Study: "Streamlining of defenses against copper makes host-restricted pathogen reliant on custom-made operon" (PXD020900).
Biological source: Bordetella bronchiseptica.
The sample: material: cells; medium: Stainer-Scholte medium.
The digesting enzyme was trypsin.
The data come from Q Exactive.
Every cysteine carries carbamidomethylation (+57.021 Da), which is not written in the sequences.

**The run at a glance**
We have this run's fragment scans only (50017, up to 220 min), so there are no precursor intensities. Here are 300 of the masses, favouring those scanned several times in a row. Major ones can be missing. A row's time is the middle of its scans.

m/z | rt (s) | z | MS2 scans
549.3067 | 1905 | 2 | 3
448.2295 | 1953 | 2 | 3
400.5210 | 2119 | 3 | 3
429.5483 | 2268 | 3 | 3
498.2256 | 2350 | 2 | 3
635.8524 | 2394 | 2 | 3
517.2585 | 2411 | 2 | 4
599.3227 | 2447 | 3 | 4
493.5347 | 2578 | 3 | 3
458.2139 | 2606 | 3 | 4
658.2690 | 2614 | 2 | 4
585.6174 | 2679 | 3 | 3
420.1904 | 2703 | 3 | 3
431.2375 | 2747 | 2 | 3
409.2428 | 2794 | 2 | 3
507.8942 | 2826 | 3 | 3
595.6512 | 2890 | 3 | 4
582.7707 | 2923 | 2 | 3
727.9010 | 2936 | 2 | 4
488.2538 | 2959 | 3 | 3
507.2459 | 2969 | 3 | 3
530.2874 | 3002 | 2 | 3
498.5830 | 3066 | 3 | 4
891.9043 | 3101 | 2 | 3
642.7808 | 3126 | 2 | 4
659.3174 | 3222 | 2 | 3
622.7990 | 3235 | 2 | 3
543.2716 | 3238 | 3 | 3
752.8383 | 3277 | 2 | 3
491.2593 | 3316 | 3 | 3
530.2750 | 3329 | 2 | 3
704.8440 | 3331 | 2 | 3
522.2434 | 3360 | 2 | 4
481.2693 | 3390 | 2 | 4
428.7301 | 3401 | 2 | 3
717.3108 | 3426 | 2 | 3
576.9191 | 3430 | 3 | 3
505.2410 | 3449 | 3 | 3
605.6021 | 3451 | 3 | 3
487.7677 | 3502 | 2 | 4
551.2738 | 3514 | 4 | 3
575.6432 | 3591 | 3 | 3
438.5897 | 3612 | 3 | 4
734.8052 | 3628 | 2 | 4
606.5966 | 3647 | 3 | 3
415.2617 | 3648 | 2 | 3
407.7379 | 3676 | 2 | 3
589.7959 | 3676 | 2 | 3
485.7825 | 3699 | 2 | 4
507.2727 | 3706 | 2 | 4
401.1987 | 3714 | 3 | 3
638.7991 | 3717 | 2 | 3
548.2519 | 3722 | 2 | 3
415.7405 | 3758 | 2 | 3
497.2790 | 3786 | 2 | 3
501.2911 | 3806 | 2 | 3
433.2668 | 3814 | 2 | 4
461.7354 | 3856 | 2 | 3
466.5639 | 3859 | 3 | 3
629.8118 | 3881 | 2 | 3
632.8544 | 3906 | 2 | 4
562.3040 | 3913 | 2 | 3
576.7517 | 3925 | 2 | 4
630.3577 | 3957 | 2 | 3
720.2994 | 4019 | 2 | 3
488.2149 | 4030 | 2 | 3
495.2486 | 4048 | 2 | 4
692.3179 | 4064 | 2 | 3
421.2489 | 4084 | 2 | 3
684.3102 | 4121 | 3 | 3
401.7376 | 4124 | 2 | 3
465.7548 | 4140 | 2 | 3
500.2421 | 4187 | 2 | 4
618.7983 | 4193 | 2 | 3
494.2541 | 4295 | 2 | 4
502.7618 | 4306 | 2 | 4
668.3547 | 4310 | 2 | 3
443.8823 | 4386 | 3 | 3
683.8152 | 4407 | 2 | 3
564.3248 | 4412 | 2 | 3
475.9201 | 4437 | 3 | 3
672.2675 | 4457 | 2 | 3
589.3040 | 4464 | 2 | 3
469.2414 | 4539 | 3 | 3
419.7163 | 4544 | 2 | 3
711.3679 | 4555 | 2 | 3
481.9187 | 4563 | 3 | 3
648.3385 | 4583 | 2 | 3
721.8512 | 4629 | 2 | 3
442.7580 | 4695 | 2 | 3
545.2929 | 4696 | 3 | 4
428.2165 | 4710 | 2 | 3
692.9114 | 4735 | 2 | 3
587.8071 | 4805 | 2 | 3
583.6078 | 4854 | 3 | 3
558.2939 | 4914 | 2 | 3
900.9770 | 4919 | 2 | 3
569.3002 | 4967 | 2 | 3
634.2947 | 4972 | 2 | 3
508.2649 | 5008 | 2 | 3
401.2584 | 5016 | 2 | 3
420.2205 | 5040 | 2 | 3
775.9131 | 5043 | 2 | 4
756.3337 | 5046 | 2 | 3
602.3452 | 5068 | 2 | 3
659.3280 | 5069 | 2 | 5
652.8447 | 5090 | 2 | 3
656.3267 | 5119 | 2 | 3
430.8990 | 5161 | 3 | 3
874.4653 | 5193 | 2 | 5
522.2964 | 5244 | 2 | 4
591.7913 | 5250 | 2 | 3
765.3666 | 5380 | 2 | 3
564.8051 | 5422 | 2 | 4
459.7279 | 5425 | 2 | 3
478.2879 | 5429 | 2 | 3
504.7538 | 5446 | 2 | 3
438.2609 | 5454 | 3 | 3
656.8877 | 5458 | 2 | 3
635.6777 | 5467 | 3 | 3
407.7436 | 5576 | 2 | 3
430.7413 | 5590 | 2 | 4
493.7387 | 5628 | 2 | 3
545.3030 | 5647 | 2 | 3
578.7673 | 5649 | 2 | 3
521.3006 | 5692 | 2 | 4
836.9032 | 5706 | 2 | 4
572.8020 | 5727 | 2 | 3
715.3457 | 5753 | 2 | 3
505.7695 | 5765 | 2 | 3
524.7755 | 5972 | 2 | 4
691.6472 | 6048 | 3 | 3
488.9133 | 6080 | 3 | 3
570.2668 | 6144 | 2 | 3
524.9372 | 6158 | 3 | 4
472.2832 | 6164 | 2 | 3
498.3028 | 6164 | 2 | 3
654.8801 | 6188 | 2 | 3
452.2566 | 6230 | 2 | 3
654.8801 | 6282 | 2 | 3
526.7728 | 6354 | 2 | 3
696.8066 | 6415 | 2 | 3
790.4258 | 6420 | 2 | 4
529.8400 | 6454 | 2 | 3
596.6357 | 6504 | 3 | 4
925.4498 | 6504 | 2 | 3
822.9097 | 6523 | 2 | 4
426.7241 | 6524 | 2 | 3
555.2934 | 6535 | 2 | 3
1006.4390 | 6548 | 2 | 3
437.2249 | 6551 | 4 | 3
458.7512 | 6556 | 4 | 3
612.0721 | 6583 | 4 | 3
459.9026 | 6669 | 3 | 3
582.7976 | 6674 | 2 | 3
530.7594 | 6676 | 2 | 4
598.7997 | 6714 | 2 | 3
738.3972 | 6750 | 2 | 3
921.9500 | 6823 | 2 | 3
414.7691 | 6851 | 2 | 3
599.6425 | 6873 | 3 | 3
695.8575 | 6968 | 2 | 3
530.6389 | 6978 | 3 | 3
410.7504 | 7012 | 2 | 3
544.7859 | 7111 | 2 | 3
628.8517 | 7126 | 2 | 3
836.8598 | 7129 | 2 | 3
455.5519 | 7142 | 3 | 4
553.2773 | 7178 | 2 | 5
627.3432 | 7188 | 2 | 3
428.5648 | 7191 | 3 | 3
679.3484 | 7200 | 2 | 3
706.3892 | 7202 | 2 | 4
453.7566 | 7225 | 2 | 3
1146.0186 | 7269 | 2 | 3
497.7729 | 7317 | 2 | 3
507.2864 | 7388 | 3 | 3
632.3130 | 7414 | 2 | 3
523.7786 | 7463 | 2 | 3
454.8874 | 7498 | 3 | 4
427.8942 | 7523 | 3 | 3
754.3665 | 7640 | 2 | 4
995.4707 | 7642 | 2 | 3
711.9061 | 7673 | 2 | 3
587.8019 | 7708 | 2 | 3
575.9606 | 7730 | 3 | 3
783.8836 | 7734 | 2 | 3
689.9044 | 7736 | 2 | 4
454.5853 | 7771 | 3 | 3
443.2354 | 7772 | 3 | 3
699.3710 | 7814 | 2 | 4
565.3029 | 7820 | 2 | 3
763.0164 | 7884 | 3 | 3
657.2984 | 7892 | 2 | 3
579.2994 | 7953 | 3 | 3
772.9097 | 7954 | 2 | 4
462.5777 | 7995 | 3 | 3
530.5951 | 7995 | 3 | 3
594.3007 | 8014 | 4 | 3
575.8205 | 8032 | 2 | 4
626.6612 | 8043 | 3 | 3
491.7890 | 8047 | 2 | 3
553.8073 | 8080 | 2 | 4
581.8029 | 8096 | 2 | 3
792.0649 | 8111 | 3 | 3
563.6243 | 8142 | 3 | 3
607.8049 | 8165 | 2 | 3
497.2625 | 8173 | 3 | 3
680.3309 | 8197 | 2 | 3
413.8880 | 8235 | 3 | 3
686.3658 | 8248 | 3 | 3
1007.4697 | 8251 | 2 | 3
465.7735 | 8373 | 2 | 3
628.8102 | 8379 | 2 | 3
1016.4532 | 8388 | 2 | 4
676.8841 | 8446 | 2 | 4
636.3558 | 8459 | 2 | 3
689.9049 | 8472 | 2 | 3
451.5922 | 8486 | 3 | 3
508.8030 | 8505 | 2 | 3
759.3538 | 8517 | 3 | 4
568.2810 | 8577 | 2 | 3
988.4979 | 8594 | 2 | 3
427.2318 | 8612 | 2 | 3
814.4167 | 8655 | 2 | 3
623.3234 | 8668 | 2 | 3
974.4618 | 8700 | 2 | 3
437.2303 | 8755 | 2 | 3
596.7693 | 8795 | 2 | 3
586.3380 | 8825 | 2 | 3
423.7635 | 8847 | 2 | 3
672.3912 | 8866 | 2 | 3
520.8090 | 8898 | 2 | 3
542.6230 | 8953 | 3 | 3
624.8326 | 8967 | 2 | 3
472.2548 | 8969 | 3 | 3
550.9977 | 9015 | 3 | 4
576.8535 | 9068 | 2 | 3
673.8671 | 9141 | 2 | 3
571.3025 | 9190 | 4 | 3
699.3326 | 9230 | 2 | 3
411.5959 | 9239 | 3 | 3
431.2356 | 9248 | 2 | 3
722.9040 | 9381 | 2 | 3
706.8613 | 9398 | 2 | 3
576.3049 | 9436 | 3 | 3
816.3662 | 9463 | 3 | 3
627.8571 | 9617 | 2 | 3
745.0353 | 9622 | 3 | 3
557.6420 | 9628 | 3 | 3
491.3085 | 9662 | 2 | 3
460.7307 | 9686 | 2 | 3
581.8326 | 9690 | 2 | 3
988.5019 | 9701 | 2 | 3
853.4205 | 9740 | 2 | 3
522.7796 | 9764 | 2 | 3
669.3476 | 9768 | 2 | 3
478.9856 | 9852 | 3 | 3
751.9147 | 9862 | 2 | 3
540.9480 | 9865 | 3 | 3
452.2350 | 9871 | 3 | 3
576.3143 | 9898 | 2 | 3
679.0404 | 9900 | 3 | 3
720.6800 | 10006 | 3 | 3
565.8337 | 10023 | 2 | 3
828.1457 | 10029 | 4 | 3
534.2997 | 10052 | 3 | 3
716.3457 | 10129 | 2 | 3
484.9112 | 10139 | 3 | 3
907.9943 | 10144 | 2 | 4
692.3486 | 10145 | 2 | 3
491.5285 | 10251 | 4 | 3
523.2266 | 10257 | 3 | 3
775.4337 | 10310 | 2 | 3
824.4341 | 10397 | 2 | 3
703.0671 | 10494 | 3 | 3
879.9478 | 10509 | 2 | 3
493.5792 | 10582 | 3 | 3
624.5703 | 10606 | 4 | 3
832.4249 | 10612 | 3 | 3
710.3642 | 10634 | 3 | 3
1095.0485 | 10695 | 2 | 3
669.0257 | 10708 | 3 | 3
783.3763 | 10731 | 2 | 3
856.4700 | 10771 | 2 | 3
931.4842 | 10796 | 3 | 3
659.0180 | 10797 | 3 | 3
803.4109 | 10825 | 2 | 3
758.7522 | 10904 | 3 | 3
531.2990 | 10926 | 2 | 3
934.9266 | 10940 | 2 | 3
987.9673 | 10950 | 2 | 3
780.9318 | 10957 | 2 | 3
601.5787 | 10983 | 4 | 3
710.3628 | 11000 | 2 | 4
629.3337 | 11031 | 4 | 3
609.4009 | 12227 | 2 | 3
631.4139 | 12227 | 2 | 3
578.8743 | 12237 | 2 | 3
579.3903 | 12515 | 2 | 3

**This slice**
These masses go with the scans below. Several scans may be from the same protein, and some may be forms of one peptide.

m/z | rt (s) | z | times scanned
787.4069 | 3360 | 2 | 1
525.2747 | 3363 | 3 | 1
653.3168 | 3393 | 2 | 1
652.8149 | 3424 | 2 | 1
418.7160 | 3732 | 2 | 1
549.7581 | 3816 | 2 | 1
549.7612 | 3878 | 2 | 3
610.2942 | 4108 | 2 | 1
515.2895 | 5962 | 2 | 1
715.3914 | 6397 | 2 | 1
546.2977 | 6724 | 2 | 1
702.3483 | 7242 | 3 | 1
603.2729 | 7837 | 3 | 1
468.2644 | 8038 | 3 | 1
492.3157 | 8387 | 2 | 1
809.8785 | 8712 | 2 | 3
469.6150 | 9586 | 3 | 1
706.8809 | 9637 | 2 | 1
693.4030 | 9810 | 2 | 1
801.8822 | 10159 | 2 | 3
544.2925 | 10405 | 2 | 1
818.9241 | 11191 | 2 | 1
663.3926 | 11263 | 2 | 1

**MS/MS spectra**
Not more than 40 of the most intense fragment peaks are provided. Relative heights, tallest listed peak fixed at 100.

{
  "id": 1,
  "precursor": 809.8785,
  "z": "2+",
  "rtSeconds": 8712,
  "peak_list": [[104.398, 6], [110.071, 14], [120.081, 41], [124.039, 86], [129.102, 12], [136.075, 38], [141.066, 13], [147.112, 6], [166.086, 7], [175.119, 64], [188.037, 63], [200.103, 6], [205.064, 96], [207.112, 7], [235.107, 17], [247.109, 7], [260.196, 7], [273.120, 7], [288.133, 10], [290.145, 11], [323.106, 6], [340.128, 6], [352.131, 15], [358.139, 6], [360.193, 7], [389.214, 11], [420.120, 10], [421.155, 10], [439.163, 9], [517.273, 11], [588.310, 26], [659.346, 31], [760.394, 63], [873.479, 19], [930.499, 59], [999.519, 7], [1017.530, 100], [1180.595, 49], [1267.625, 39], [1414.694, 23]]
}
Best candidate: GM[+15.9949]FSYSGLTAAQVDR (99%)
Source protein: Aminotransferase (L490_2057, A0ABR4R9V7)
Annotated peaks:
120.081 imm. F
136.075 imm. Y
141.066 b2-CH4SO
175.119 y1
200.103 int(AQ)
205.064 b2
207.112 int(FS-CO)
235.107 int(FS)
273.120 y2-NH3
288.133 b3-CH4SO
290.145 y2
352.131 b3
389.214 y3
421.155 b4-H2O
439.163 b4
517.273 y4
588.310 y5
659.346 y6
760.394 y7
873.479 y8
930.499 y9
999.519 y10-H2O
1017.530 y10
1180.595 y11
1267.625 y12
1414.694 y13

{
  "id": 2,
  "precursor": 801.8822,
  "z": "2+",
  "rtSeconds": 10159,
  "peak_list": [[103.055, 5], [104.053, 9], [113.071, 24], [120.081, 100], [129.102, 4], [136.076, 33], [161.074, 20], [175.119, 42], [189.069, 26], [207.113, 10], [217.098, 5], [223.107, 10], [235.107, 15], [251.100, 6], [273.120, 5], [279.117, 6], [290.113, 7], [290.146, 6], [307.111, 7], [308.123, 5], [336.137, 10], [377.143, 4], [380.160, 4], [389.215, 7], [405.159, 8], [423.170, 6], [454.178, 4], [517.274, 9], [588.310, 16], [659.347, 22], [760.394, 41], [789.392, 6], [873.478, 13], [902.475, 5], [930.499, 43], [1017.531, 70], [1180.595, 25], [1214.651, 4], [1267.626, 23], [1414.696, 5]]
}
Against scan 1, this peptide measures about 15.99 Da lighter. Recurring here: scan 1's y6, y7, y8, y9, y10, y11, y12 and y13. Shifted by that mass: scan 1's b2 to 189.069, b3 to 336.137, b4 to 423.170.
Best candidate: GMFSYSGLTAAQVDR (99%)
Source protein: Aminotransferase (L490_2057, A0ABR4R9V7)
Annotated peaks:
104.053 imm. M
120.081 imm. F
136.076 imm. Y
161.074 a2
175.119 y1
189.069 b2
207.113 int(FS-CO)
217.098 int(FS-H2O)
223.107 int(SY-CO)
235.107 int(FS)
251.100 int(SY)
273.120 y2-NH3
279.117 int(MF)
290.113 int(YSG-H2O)
290.146 y2
308.123 int(YSG)
336.137 b3
389.215 y3
405.159 b4-H2O
423.170 b4
517.274 y4
588.310 y5
659.347 y6
760.394 y7
873.478 y8
930.499 y9
1017.531 y10
1180.595 y11
1267.626 y12
1414.696 y13

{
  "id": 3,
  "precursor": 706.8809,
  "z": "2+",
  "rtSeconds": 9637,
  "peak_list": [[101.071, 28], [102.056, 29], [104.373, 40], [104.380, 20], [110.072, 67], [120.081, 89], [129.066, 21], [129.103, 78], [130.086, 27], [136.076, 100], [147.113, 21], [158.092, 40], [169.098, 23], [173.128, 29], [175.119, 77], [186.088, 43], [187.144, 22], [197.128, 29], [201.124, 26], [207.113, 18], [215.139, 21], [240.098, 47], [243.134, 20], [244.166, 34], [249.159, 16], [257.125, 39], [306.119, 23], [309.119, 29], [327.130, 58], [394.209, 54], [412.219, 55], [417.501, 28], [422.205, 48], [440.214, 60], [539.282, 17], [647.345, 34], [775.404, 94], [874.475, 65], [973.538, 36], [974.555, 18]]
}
Best candidate: [-17.0265]-QQSIVVGAGSNLTR (99%)
Source protein: Serine protease (sphB3, A0A0H3LLS1)
Annotated peaks:
101.071 imm. Q
158.092 y1-NH3
175.119 y1
186.088 int(GAG)
240.098 b2
309.119 b3-H2O
327.130 b3
412.219 a4
422.205 b4-H2O
440.214 b4
539.282 b5
647.345 y6
775.404 y8
874.475 y9
973.538 y10

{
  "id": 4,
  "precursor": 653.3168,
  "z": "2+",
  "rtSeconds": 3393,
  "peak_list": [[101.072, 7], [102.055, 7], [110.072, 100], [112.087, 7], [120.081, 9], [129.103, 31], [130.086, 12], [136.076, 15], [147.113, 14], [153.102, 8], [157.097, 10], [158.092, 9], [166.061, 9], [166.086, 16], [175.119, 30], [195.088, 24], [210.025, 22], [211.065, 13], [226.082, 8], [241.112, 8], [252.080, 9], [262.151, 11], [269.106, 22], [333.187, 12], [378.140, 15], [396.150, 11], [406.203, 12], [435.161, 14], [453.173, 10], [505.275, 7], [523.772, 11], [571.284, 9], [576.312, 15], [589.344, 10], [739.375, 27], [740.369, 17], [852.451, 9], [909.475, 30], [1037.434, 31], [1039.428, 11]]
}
Best candidate: EEHGIYAVSSGR at M+1 (99%)
Source protein: Aminotransferase (L490_2057, A0ABR4R9V7)
Annotated peaks:
102.055 a1
110.072 imm. H
112.087 imm. R-NH3
136.076 imm. Y
158.092 y1-NH3
175.119 y1
195.088 int(HG)
378.140 b3-H2O
396.150 b3
406.203 y4
435.161 b4-H2O
453.173 b4
505.275 y5
523.772 y10++
576.312 y6
739.375 y7
852.451 y8
909.475 y9

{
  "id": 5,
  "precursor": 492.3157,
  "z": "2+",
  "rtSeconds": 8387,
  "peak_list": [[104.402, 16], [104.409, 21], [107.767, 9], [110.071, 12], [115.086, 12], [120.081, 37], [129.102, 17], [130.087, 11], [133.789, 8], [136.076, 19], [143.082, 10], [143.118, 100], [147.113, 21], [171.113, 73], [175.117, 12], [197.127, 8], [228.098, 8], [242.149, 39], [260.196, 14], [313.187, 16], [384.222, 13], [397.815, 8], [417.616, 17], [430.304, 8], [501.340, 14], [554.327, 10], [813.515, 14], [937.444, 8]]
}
Best candidate: AVAAGIAAVLK (99%)
Source protein: Aminotransferase (L490_2057, A0ABR4R9V7)
Annotated peaks:
115.086 int(AA-CO)
129.102 y1-H2O
130.087 y1-NH3
143.082 int(AA)
143.118 a2
147.113 y1
171.113 b2
242.149 b3
260.196 y2
313.187 b4
430.304 y4
501.340 y5
554.327 b7
813.515 y9

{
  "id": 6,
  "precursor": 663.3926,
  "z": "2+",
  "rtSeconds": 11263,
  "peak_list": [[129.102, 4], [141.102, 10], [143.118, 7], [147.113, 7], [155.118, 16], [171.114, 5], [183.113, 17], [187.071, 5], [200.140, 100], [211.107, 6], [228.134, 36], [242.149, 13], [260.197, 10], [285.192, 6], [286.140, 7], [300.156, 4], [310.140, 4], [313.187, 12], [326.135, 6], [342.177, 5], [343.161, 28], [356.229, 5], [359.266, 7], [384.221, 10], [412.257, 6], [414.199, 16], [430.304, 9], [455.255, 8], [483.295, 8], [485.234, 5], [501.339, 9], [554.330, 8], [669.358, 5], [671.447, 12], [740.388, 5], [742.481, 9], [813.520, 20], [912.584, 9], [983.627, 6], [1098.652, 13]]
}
Against scan 5, this peptide measures about 342.15 Da heavier. The peaks in common include scan 5's y1, y2, y4, y5 and y9.
Best candidate: NIDAVAAGIAAVLK (99%)
Source protein: Aminotransferase (L490_2057, A0ABR4R9V7)
Annotated peaks:
129.102 y1-H2O
143.118 int(AV-CO)
147.113 y1
171.114 int(AV)
187.071 int(DA)
200.140 a2
211.107 b2-NH3
228.134 b2
242.149 int(AVA)
260.197 y2
286.140 int(DAV)
300.156 int(IDA)
313.187 int(AVAA)
326.135 b3-NH3
343.161 b3
359.266 y3
414.199 b4
430.304 y4
501.339 y5
671.447 y7
742.481 y8
813.520 y9
912.584 y10
983.627 y11
1098.652 y12

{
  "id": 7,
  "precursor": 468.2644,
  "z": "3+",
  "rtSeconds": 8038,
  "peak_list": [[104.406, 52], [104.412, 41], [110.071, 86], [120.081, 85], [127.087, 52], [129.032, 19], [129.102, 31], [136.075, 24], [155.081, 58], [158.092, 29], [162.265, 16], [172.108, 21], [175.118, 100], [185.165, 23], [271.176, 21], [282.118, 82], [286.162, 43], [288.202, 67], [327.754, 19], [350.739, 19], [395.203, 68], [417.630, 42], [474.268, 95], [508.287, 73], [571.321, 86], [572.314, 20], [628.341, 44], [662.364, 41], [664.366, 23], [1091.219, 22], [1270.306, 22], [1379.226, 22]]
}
Best candidate: SGHLLPGLGPGELR (99%)
Source protein: Rieske [2Fe-2S] domain protein (L490_0271, A0ABR4RAA9)
Annotated peaks:
110.071 imm. H
127.087 int(PG-CO)
155.081 int(PG)
158.092 y1-NH3
175.118 y1
271.176 y2-NH3
282.118 b3
286.162 y5++
288.202 y2
395.203 b4
474.268 y4
508.287 b5
571.321 y5
628.341 y6
662.364 b7

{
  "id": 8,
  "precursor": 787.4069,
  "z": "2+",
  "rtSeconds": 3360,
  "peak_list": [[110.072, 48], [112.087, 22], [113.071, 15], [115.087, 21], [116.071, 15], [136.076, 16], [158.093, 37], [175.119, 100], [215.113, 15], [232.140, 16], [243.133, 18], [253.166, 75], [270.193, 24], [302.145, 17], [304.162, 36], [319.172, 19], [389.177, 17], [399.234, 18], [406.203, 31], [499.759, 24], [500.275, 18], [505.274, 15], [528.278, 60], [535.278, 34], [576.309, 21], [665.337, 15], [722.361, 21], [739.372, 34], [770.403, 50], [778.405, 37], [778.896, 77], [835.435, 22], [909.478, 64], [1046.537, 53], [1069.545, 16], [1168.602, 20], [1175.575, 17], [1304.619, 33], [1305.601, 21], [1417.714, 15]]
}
Best candidate: LREEHGIYAVSSGR (99%)
Source protein: Aminotransferase (L490_2057, A0ABR4R9V7)
Annotated peaks:
110.072 imm. H
112.087 imm. R-NH3
136.076 imm. Y
158.093 y1-NH3
175.119 y1
215.113 y2-NH3
232.140 y2
253.166 b2-NH3
270.193 b2
302.145 y3-NH3
319.172 y3
389.177 y4-NH3
399.234 b3
406.203 y4
499.759 b8++
505.274 y5
528.278 b4
535.278 b9++
576.309 y6
665.337 b5
722.361 b6
739.372 y7
778.405 p-H2O++
778.896 p-NH3++
835.435 b7
909.478 y9
1046.537 y10
1069.545 b9
1168.602 b10
1175.575 y11
1304.619 y12

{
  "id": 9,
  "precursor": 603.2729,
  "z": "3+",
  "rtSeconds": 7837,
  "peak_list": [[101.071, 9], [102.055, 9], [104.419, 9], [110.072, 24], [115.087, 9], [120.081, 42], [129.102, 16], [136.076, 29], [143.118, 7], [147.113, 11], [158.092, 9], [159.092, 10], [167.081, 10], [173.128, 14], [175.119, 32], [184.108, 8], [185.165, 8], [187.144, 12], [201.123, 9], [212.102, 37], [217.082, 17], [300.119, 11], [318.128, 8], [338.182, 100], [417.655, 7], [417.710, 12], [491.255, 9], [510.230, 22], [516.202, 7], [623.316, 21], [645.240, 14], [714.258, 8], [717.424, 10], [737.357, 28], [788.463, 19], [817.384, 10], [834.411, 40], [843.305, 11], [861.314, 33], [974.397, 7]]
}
Best candidate: FACHESEIPNLGDYR (99%)
Source protein: Rieske [2Fe-2S] domain protein (L490_0271, A0ABR4RAA9)
Annotated peaks:
102.055 imm. E
110.072 imm. H
120.081 imm. F
136.076 imm. Y
158.092 y1-NH3
175.119 y1
184.108 int(PN-CO)
212.102 int(PN)
217.082 int(ES)
338.182 y2
417.710 y7++
510.230 y4
516.202 b4
623.316 y5
645.240 b5
714.258 b6-H2O
737.357 y6
817.384 y7-NH3
834.411 y7
843.305 b7-H2O
861.314 b7
974.397 b8

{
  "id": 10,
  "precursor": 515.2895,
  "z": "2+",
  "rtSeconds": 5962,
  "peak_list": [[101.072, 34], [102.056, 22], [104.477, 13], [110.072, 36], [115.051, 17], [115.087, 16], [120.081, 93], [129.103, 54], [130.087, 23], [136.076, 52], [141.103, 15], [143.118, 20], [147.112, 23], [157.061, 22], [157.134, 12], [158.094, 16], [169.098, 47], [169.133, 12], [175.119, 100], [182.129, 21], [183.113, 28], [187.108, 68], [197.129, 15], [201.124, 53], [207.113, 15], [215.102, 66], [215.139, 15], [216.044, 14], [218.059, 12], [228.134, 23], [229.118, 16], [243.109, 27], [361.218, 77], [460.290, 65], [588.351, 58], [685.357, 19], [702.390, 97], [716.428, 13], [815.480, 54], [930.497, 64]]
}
Best candidate: VDLNQVSVR (99%)
Source protein: Serine protease (sphB3, A0A0H3LLS1)
Annotated peaks:
101.072 imm. Q
158.094 y1-NH3
175.119 y1
187.108 a2
201.124 int(DL-CO)
215.102 b2
228.134 int(LN)
229.118 int(DL)
243.109 int(NQ)
361.218 y3
460.290 y4
588.351 y5
685.357 y6-NH3
702.390 y6
815.480 y7
930.497 y8

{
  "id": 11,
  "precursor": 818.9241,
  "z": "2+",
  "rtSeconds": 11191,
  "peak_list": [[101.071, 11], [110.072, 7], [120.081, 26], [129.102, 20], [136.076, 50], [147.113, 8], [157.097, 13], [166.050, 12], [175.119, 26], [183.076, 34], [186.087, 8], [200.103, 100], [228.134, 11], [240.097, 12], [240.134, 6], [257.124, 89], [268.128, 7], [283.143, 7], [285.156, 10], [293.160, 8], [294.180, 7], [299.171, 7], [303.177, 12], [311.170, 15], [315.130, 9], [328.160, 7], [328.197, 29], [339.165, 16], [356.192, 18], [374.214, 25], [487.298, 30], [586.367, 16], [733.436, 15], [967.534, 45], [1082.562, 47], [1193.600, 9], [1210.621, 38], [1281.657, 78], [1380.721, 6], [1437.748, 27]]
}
Best candidate: AQGVAQDFSFVLAQR (99%)
Source protein: Aminotransferase (L490_2057, A0ABR4R9V7)
Annotated peaks:
101.071 imm. Q
120.081 imm. F
129.102 int(GV-CO)
157.097 int(GV)
175.119 y1
183.076 b2-NH3
186.087 int(QG)
200.103 b2
228.134 int(GVA)
240.097 b3-NH3
257.124 b3
285.156 int(QGV)
299.171 int(VAQ)
303.177 y2
315.130 int(AQD)
328.197 a4
339.165 b4-NH3
356.192 b4
374.214 y3
487.298 y4
586.367 y5
733.436 y6
967.534 y8
1082.562 y9
1193.600 y10-NH3
1210.621 y10
1281.657 y11
1380.721 y12
1437.748 y13

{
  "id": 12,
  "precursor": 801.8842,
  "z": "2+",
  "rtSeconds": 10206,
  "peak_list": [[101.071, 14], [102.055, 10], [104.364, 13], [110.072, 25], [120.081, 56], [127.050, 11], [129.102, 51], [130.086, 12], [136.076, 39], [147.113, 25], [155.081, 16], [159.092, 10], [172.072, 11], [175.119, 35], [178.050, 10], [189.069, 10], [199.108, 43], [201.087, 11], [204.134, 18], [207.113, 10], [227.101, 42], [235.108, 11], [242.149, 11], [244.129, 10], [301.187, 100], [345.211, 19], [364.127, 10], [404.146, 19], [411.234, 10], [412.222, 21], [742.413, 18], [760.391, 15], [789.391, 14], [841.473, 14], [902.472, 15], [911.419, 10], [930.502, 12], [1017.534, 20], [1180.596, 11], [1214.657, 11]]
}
The same precursor as scan 2. The peaks in common include that scan's b2, y1, y7, y9, y10 and y11.
Best candidate: GMFSYSGLTAAQVDR (90%)
Source protein: Aminotransferase (L490_2057, A0ABR4R9V7)
Annotated peaks:
101.071 imm. Q
120.081 imm. F
136.076 imm. Y
175.119 y1
189.069 b2
244.129 int(TAA)
760.391 y7
930.502 y9
1017.534 y10
1180.596 y11

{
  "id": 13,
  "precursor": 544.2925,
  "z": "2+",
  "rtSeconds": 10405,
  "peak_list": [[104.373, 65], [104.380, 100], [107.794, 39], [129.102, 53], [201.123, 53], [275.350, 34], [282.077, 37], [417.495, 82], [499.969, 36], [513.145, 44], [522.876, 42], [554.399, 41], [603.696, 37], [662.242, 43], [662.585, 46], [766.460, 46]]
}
Best candidate: no reliable match

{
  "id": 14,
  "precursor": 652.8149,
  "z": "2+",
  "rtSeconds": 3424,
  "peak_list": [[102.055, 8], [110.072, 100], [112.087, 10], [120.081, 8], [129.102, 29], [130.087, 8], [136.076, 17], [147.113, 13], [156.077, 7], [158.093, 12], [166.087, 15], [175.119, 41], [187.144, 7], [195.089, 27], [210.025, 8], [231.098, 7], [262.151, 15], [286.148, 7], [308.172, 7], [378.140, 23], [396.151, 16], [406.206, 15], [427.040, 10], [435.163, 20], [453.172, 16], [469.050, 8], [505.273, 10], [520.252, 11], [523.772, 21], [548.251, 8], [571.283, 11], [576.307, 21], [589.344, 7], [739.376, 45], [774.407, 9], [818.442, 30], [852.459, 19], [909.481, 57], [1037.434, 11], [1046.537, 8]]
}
Relative to scan 8, this peptide measures about 269.18 Da lighter. The peaks in common include scan 8's y1, y4, y5, y6, y7, y9 and y10. Shifted by that mass: that scan's b5 to 396.151 (b3 here), b6 to 453.172 (b4 here).
Best candidate: EEHGIYAVSSGR (99%)
Source protein: Aminotransferase (L490_2057, A0ABR4R9V7)
Annotated peaks:
102.055 a1
110.072 imm. H
112.087 imm. R-NH3
136.076 imm. Y
158.093 y1-NH3
175.119 y1
195.089 int(HG)
231.098 a2
308.172 int(HGI)
378.140 b3-H2O
396.151 b3
406.206 y4
435.163 b4-H2O
453.172 b4
505.273 y5
523.772 y10++
548.251 b5-H2O
576.307 y6
739.376 y7
852.459 y8
909.481 y9
1046.537 y10

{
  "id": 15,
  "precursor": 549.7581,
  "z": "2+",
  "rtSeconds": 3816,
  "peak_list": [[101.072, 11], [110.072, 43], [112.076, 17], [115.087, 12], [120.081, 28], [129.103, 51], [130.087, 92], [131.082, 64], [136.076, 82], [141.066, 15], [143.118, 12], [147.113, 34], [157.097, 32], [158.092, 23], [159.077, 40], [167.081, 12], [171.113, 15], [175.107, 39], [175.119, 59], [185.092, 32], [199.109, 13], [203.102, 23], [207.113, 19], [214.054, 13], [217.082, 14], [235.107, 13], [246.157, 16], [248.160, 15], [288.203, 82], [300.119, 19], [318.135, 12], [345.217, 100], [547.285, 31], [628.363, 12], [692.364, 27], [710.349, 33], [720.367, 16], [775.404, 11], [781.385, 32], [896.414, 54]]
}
Best candidate: TTDAYSDGLR (95%)
Source protein: Serine protease (sphB3, A0A0H3LLS1)
Annotated peaks:
136.076 imm. Y
143.118 int(GL-CO)
158.092 y1-NH3
171.113 int(GL)
175.107 a2
175.119 y1
185.092 b2-H2O
203.102 b2
207.113 int(AY-CO)
217.082 int(TD)
235.107 int(AY)
288.203 y2
300.119 b3-H2O
547.285 y5
710.349 y6
781.385 y7
896.414 y8

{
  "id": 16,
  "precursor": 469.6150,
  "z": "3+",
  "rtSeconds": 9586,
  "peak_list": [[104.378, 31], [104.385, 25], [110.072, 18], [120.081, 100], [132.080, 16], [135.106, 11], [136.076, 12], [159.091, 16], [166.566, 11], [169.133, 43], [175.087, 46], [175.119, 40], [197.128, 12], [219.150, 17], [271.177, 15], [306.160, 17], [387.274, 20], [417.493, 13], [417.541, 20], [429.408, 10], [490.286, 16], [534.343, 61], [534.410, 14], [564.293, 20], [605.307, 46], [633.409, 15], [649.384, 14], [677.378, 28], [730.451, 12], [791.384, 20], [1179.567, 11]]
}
Best candidate: ALNHAGIPVFVIR (99%)
Source protein: Rieske [2Fe-2S] domain protein (L490_0271, A0ABR4RAA9)
Annotated peaks:
110.072 imm. H
120.081 imm. F
169.133 int(PV-CO)
175.119 y1
197.128 int(PV)
271.177 a3
387.274 y3
534.343 y4
564.293 b6
633.409 y5
649.384 a7
677.378 b7

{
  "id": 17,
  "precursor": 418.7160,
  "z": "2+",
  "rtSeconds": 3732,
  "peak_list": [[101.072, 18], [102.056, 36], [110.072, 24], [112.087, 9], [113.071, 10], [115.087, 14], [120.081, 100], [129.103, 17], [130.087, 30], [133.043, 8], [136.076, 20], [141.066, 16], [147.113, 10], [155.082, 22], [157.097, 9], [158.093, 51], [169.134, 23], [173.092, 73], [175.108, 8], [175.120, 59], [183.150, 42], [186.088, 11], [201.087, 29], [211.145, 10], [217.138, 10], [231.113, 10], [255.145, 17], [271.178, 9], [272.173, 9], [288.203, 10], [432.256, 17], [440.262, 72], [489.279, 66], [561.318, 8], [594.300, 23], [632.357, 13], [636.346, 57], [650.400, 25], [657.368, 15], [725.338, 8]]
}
Best candidate: AEFGGSIR (99%)
Source protein: Serine protease (sphB3, A0A0H3LLS1)
Annotated peaks:
102.056 imm. E
112.087 imm. R-NH3
120.081 imm. F
158.093 y1-NH3
173.092 a2
175.120 y1
201.087 b2
271.178 y2-NH3
288.203 y2
432.256 y4
489.279 y5
636.346 y6

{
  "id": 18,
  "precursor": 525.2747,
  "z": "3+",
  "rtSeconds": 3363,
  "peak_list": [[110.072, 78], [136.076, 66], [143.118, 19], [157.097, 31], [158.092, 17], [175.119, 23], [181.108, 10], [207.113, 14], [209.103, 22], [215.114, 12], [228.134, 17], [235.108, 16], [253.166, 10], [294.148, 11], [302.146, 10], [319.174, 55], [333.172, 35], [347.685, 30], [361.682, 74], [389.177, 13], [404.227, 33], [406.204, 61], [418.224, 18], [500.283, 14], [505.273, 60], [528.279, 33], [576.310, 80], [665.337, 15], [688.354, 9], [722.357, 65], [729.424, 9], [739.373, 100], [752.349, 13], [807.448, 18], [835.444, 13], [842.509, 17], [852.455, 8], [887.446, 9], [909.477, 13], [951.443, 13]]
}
Same neutral mass as scan 8, in a different charge state and at about the same time. Shared peaks include that scan's b7, y1, y3, y4, y5, y6, y7 and y9.
Best candidate: LREEHGIYAVSSGR (99%)
Source protein: Aminotransferase (L490_2057, A0ABR4R9V7)
Annotated peaks:
110.072 imm. H
136.076 imm. Y
158.092 y1-NH3
175.119 y1
207.113 int(YA-CO)
215.114 y2-NH3
235.108 int(YA)
253.166 b2-NH3
302.146 y3-NH3
319.174 y3
333.172 b5++
361.682 b6++
389.177 y4-NH3
406.204 y4
418.224 b7++
500.283 a4
505.273 y5
528.279 b4
576.310 y6
665.337 b5
722.357 b6
739.373 y7
807.448 a7
835.444 b7
852.455 y8
909.477 y9

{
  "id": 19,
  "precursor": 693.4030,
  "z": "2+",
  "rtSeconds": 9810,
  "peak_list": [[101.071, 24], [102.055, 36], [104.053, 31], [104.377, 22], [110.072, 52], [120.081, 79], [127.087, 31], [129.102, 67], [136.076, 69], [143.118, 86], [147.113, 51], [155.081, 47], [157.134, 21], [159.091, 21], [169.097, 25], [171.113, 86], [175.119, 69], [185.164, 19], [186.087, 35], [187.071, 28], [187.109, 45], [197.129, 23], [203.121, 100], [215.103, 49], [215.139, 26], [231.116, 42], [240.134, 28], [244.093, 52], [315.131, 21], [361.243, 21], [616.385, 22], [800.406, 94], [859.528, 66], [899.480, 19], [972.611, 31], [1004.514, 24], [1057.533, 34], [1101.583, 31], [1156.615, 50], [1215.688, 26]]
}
Best candidate: VAGGELGQVTLTLK (90%)
Source protein: Serine protease (sphB3, A0A0H3LLS1)
Annotated peaks:
101.071 imm. Q
102.055 imm. E
129.102 y1-H2O
143.118 a2
147.113 y1
171.113 b2
186.087 int(AGG)
244.093 int(GGE)
315.131 int(AGGE)
361.243 y3
859.528 y8
972.611 y9
1215.688 y12

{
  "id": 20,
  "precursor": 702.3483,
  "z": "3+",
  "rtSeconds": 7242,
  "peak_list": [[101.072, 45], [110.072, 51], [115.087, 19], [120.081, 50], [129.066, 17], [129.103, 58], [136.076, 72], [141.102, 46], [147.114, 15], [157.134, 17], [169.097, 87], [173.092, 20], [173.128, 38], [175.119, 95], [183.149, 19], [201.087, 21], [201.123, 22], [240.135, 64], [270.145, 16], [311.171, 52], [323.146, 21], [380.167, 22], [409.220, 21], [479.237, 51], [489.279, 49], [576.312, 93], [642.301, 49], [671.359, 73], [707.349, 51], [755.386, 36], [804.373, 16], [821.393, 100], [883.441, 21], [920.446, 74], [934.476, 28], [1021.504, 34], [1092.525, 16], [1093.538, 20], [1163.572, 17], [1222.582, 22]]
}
Best candidate: NAHGVYLQGGSSLNMSGGSIR (99%)
Source protein: Serine protease (sphB3, A0A0H3LLS1)
Annotated peaks:
101.072 imm. Q
110.072 imm. H
136.076 imm. Y
173.128 int(SL-CO)
175.119 y1
201.123 int(SL)
323.146 b3
380.167 b4
479.237 b5
489.279 y5
576.312 y6
642.301 b6
707.349 y7
755.386 b7
804.373 y8-NH3
821.393 y8
883.441 b8
934.476 y9
1021.504 y10
1222.582 y13

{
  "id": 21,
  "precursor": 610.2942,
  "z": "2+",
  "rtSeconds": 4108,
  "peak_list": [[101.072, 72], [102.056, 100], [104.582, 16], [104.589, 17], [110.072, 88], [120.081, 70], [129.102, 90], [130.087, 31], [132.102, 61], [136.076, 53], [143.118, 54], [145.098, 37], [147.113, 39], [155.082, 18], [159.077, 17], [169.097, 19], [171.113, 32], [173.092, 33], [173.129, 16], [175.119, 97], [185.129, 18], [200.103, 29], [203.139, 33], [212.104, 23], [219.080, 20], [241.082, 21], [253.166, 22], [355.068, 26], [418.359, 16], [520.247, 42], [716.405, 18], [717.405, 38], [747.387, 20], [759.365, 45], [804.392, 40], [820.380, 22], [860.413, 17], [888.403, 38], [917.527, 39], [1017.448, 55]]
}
Best candidate: IRTGESDEEAL (90%)
Source protein: Nitrogen regulatory protein P-II (L490_2309, A0ABR4RFA7)
Annotated peaks:
102.056 imm. E
132.102 y1
185.129 y2-H2O
203.139 y2
253.166 b2-NH3
759.365 b7
860.413 a8
888.403 b8
1017.448 b9

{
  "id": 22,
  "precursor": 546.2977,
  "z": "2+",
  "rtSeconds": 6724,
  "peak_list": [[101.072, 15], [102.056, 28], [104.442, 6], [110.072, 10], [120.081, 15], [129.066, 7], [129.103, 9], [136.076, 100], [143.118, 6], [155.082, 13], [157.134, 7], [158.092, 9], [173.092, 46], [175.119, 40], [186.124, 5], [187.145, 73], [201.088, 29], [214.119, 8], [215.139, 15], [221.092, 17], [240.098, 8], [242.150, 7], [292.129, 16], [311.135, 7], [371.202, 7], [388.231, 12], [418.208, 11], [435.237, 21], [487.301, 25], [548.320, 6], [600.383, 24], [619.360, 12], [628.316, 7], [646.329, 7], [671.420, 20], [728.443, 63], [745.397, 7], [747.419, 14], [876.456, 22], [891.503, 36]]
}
Best candidate: AEYGALVNVR (99%)
Source protein: Serine protease (sphB3, A0A0H3LLS1)
Annotated peaks:
101.072 int(GA-CO)
102.056 imm. E
129.066 int(GA)
136.076 imm. Y
158.092 y1-NH3
173.092 a2
175.119 y1
186.124 int(VN-CO)
201.088 b2
214.119 int(VN)
221.092 int(YG)
242.150 int(GAL)
292.129 int(YGA)
371.202 y3-NH3
388.231 y3
487.301 y4
600.383 y5
671.420 y6
728.443 y7
891.503 y8

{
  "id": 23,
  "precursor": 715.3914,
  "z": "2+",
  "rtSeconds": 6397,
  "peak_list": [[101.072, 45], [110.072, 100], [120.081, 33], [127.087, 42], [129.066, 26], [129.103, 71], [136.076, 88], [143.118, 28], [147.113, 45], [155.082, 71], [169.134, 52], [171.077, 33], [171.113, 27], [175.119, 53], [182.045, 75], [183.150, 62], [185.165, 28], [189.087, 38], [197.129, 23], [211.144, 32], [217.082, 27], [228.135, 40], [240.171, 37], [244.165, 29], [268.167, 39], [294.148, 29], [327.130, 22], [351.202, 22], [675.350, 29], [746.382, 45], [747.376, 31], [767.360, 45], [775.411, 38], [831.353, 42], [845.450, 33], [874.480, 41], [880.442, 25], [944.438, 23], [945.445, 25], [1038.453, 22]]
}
Compared with scan 3, this peptide measures about 17.02 Da heavier. Shared peaks include that scan's y1, y8 and y9.
Best candidate: QQSIVVGAGSNLTR (60%)
Source protein: Serine protease (sphB3, A0A0H3LLS1), if the peptide is right
Annotated peaks:
101.072 a1
175.119 y1
327.130 b3-NH3
775.411 y8
874.480 y9

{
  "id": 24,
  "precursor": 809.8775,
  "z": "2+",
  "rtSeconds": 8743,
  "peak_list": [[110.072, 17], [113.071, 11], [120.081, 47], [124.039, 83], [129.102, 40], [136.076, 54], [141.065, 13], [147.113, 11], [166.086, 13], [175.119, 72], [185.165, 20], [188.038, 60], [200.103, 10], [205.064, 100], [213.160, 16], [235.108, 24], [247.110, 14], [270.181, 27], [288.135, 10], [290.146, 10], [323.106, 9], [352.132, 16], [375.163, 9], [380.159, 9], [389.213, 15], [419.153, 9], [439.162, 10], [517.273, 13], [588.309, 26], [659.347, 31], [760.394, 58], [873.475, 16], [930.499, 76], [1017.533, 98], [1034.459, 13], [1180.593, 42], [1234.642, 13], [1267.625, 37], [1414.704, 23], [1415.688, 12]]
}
Same precursor as scan 1. Recurring here: scan 1's y6, y7, y8, y9, y10, y11, y12 and y13.
Best candidate: GM[+15.9949]FSYSGLTAAQVDR (99%)
Source protein: Aminotransferase (L490_2057, A0ABR4R9V7)
Annotated peaks:
120.081 imm. F
136.076 imm. Y
141.065 b2-CH4SO
175.119 y1
200.103 int(AQ)
205.064 b2
235.108 int(FS)
288.135 b3-CH4SO
290.146 y2
352.132 b3
375.163 b4-CH4SO
389.213 y3
439.162 b4
517.273 y4
588.309 y5
659.347 y6
760.394 y7
873.475 y8
930.499 y9
1017.533 y10
1180.593 y11
1267.625 y12
1414.704 y13

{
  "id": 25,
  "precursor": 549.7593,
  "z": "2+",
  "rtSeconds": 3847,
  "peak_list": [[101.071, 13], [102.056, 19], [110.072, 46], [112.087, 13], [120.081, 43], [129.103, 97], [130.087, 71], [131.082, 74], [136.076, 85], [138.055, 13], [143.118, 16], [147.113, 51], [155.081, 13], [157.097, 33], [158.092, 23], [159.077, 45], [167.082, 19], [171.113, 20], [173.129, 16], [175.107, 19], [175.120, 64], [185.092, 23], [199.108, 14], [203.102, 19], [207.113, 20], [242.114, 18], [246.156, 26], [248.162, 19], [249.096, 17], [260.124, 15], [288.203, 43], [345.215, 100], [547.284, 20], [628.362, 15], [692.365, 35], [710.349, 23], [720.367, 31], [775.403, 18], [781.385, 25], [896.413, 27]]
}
The same precursor as scan 15. Recurring here: scan 15's b2, y1, y2, y5, y6, y7 and y8.
Best candidate: TTDAYSDGLR (98%)
Source protein: Serine protease (sphB3, A0A0H3LLS1)
Annotated peaks:
112.087 imm. R-NH3
136.076 imm. Y
158.092 y1-NH3
175.107 a2
175.120 y1
185.092 b2-H2O
203.102 b2
288.203 y2
547.284 y5
710.349 y6
781.385 y7
896.413 y8

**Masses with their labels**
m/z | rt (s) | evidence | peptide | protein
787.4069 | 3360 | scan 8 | LREEHGIYAVSSGR | Aminotransferase (A0ABR4R9V7)
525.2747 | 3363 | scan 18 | LREEHGIYAVSSGR | Aminotransferase (A0ABR4R9V7)
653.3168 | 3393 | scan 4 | EEHGIYAVSSGR at M+1 | Aminotransferase (A0ABR4R9V7)
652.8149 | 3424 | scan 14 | EEHGIYAVSSGR | Aminotransferase (A0ABR4R9V7)
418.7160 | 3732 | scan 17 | AEFGGSIR | sphB3
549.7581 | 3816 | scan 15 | TTDAYSDGLR | sphB3
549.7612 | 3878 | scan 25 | TTDAYSDGLR | sphB3
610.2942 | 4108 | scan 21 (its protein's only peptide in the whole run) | IRTGESDEEAL | Nitrogen regulatory protein P-II (A0ABR4RFA7) (rests on one peptide)
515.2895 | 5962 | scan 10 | VDLNQVSVR | sphB3
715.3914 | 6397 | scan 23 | QQSIVVGAGSNLTR (uncertain) | sphB3, if the peptide is right
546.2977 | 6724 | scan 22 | AEYGALVNVR | sphB3
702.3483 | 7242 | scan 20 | NAHGVYLQGGSSLNMSGGSIR | sphB3
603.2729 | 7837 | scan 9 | FACHESEIPNLGDYR | Rieske [2Fe-2S] domain protein (A0ABR4RAA9)
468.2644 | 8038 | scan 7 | SGHLLPGLGPGELR | Rieske [2Fe-2S] domain protein (A0ABR4RAA9)
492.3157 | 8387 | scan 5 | AVAAGIAAVLK | Aminotransferase (A0ABR4R9V7)
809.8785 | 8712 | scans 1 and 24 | GM[+15.9949]FSYSGLTAAQVDR | Aminotransferase (A0ABR4R9V7)
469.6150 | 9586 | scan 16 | ALNHAGIPVFVIR | Rieske [2Fe-2S] domain protein (A0ABR4RAA9)
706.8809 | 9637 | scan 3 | [-17.0265]-QQSIVVGAGSNLTR | sphB3
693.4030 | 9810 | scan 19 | VAGGELGQVTLTLK | sphB3
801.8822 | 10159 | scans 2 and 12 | GMFSYSGLTAAQVDR | Aminotransferase (A0ABR4R9V7)
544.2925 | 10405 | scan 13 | unknown | -
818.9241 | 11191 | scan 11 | AQGVAQDFSFVLAQR | Aminotransferase (A0ABR4R9V7)
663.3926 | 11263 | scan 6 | NIDAVAAGIAAVLK | Aminotransferase (A0ABR4R9V7)

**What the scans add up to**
- Scans 1, 2, 4, 5, 6, 8, 11, 12, 14, 18 and 24: 6 peptides of Aminotransferase (L490_2057, A0ABR4R9V7). These scans cover residues 334-377 and 387-400 of its 400 residues.
- Scans 3, 10, 15, 17, 19, 20, 22 and 25: 7 peptides of Serine protease (sphB3, A0A0H3LLS1). These scans cover residues 98-106, 120-129, 161-178, 245-265, 305-318 and 329-342 of its 1076 residues. Scan 23 may belong here too.
- Scans 7, 9 and 16: 3 peptides of Rieske [2Fe-2S] domain protein (L490_0271, A0ABR4RAA9). These scans cover residues 45-72 and 257-270 of its 393 residues.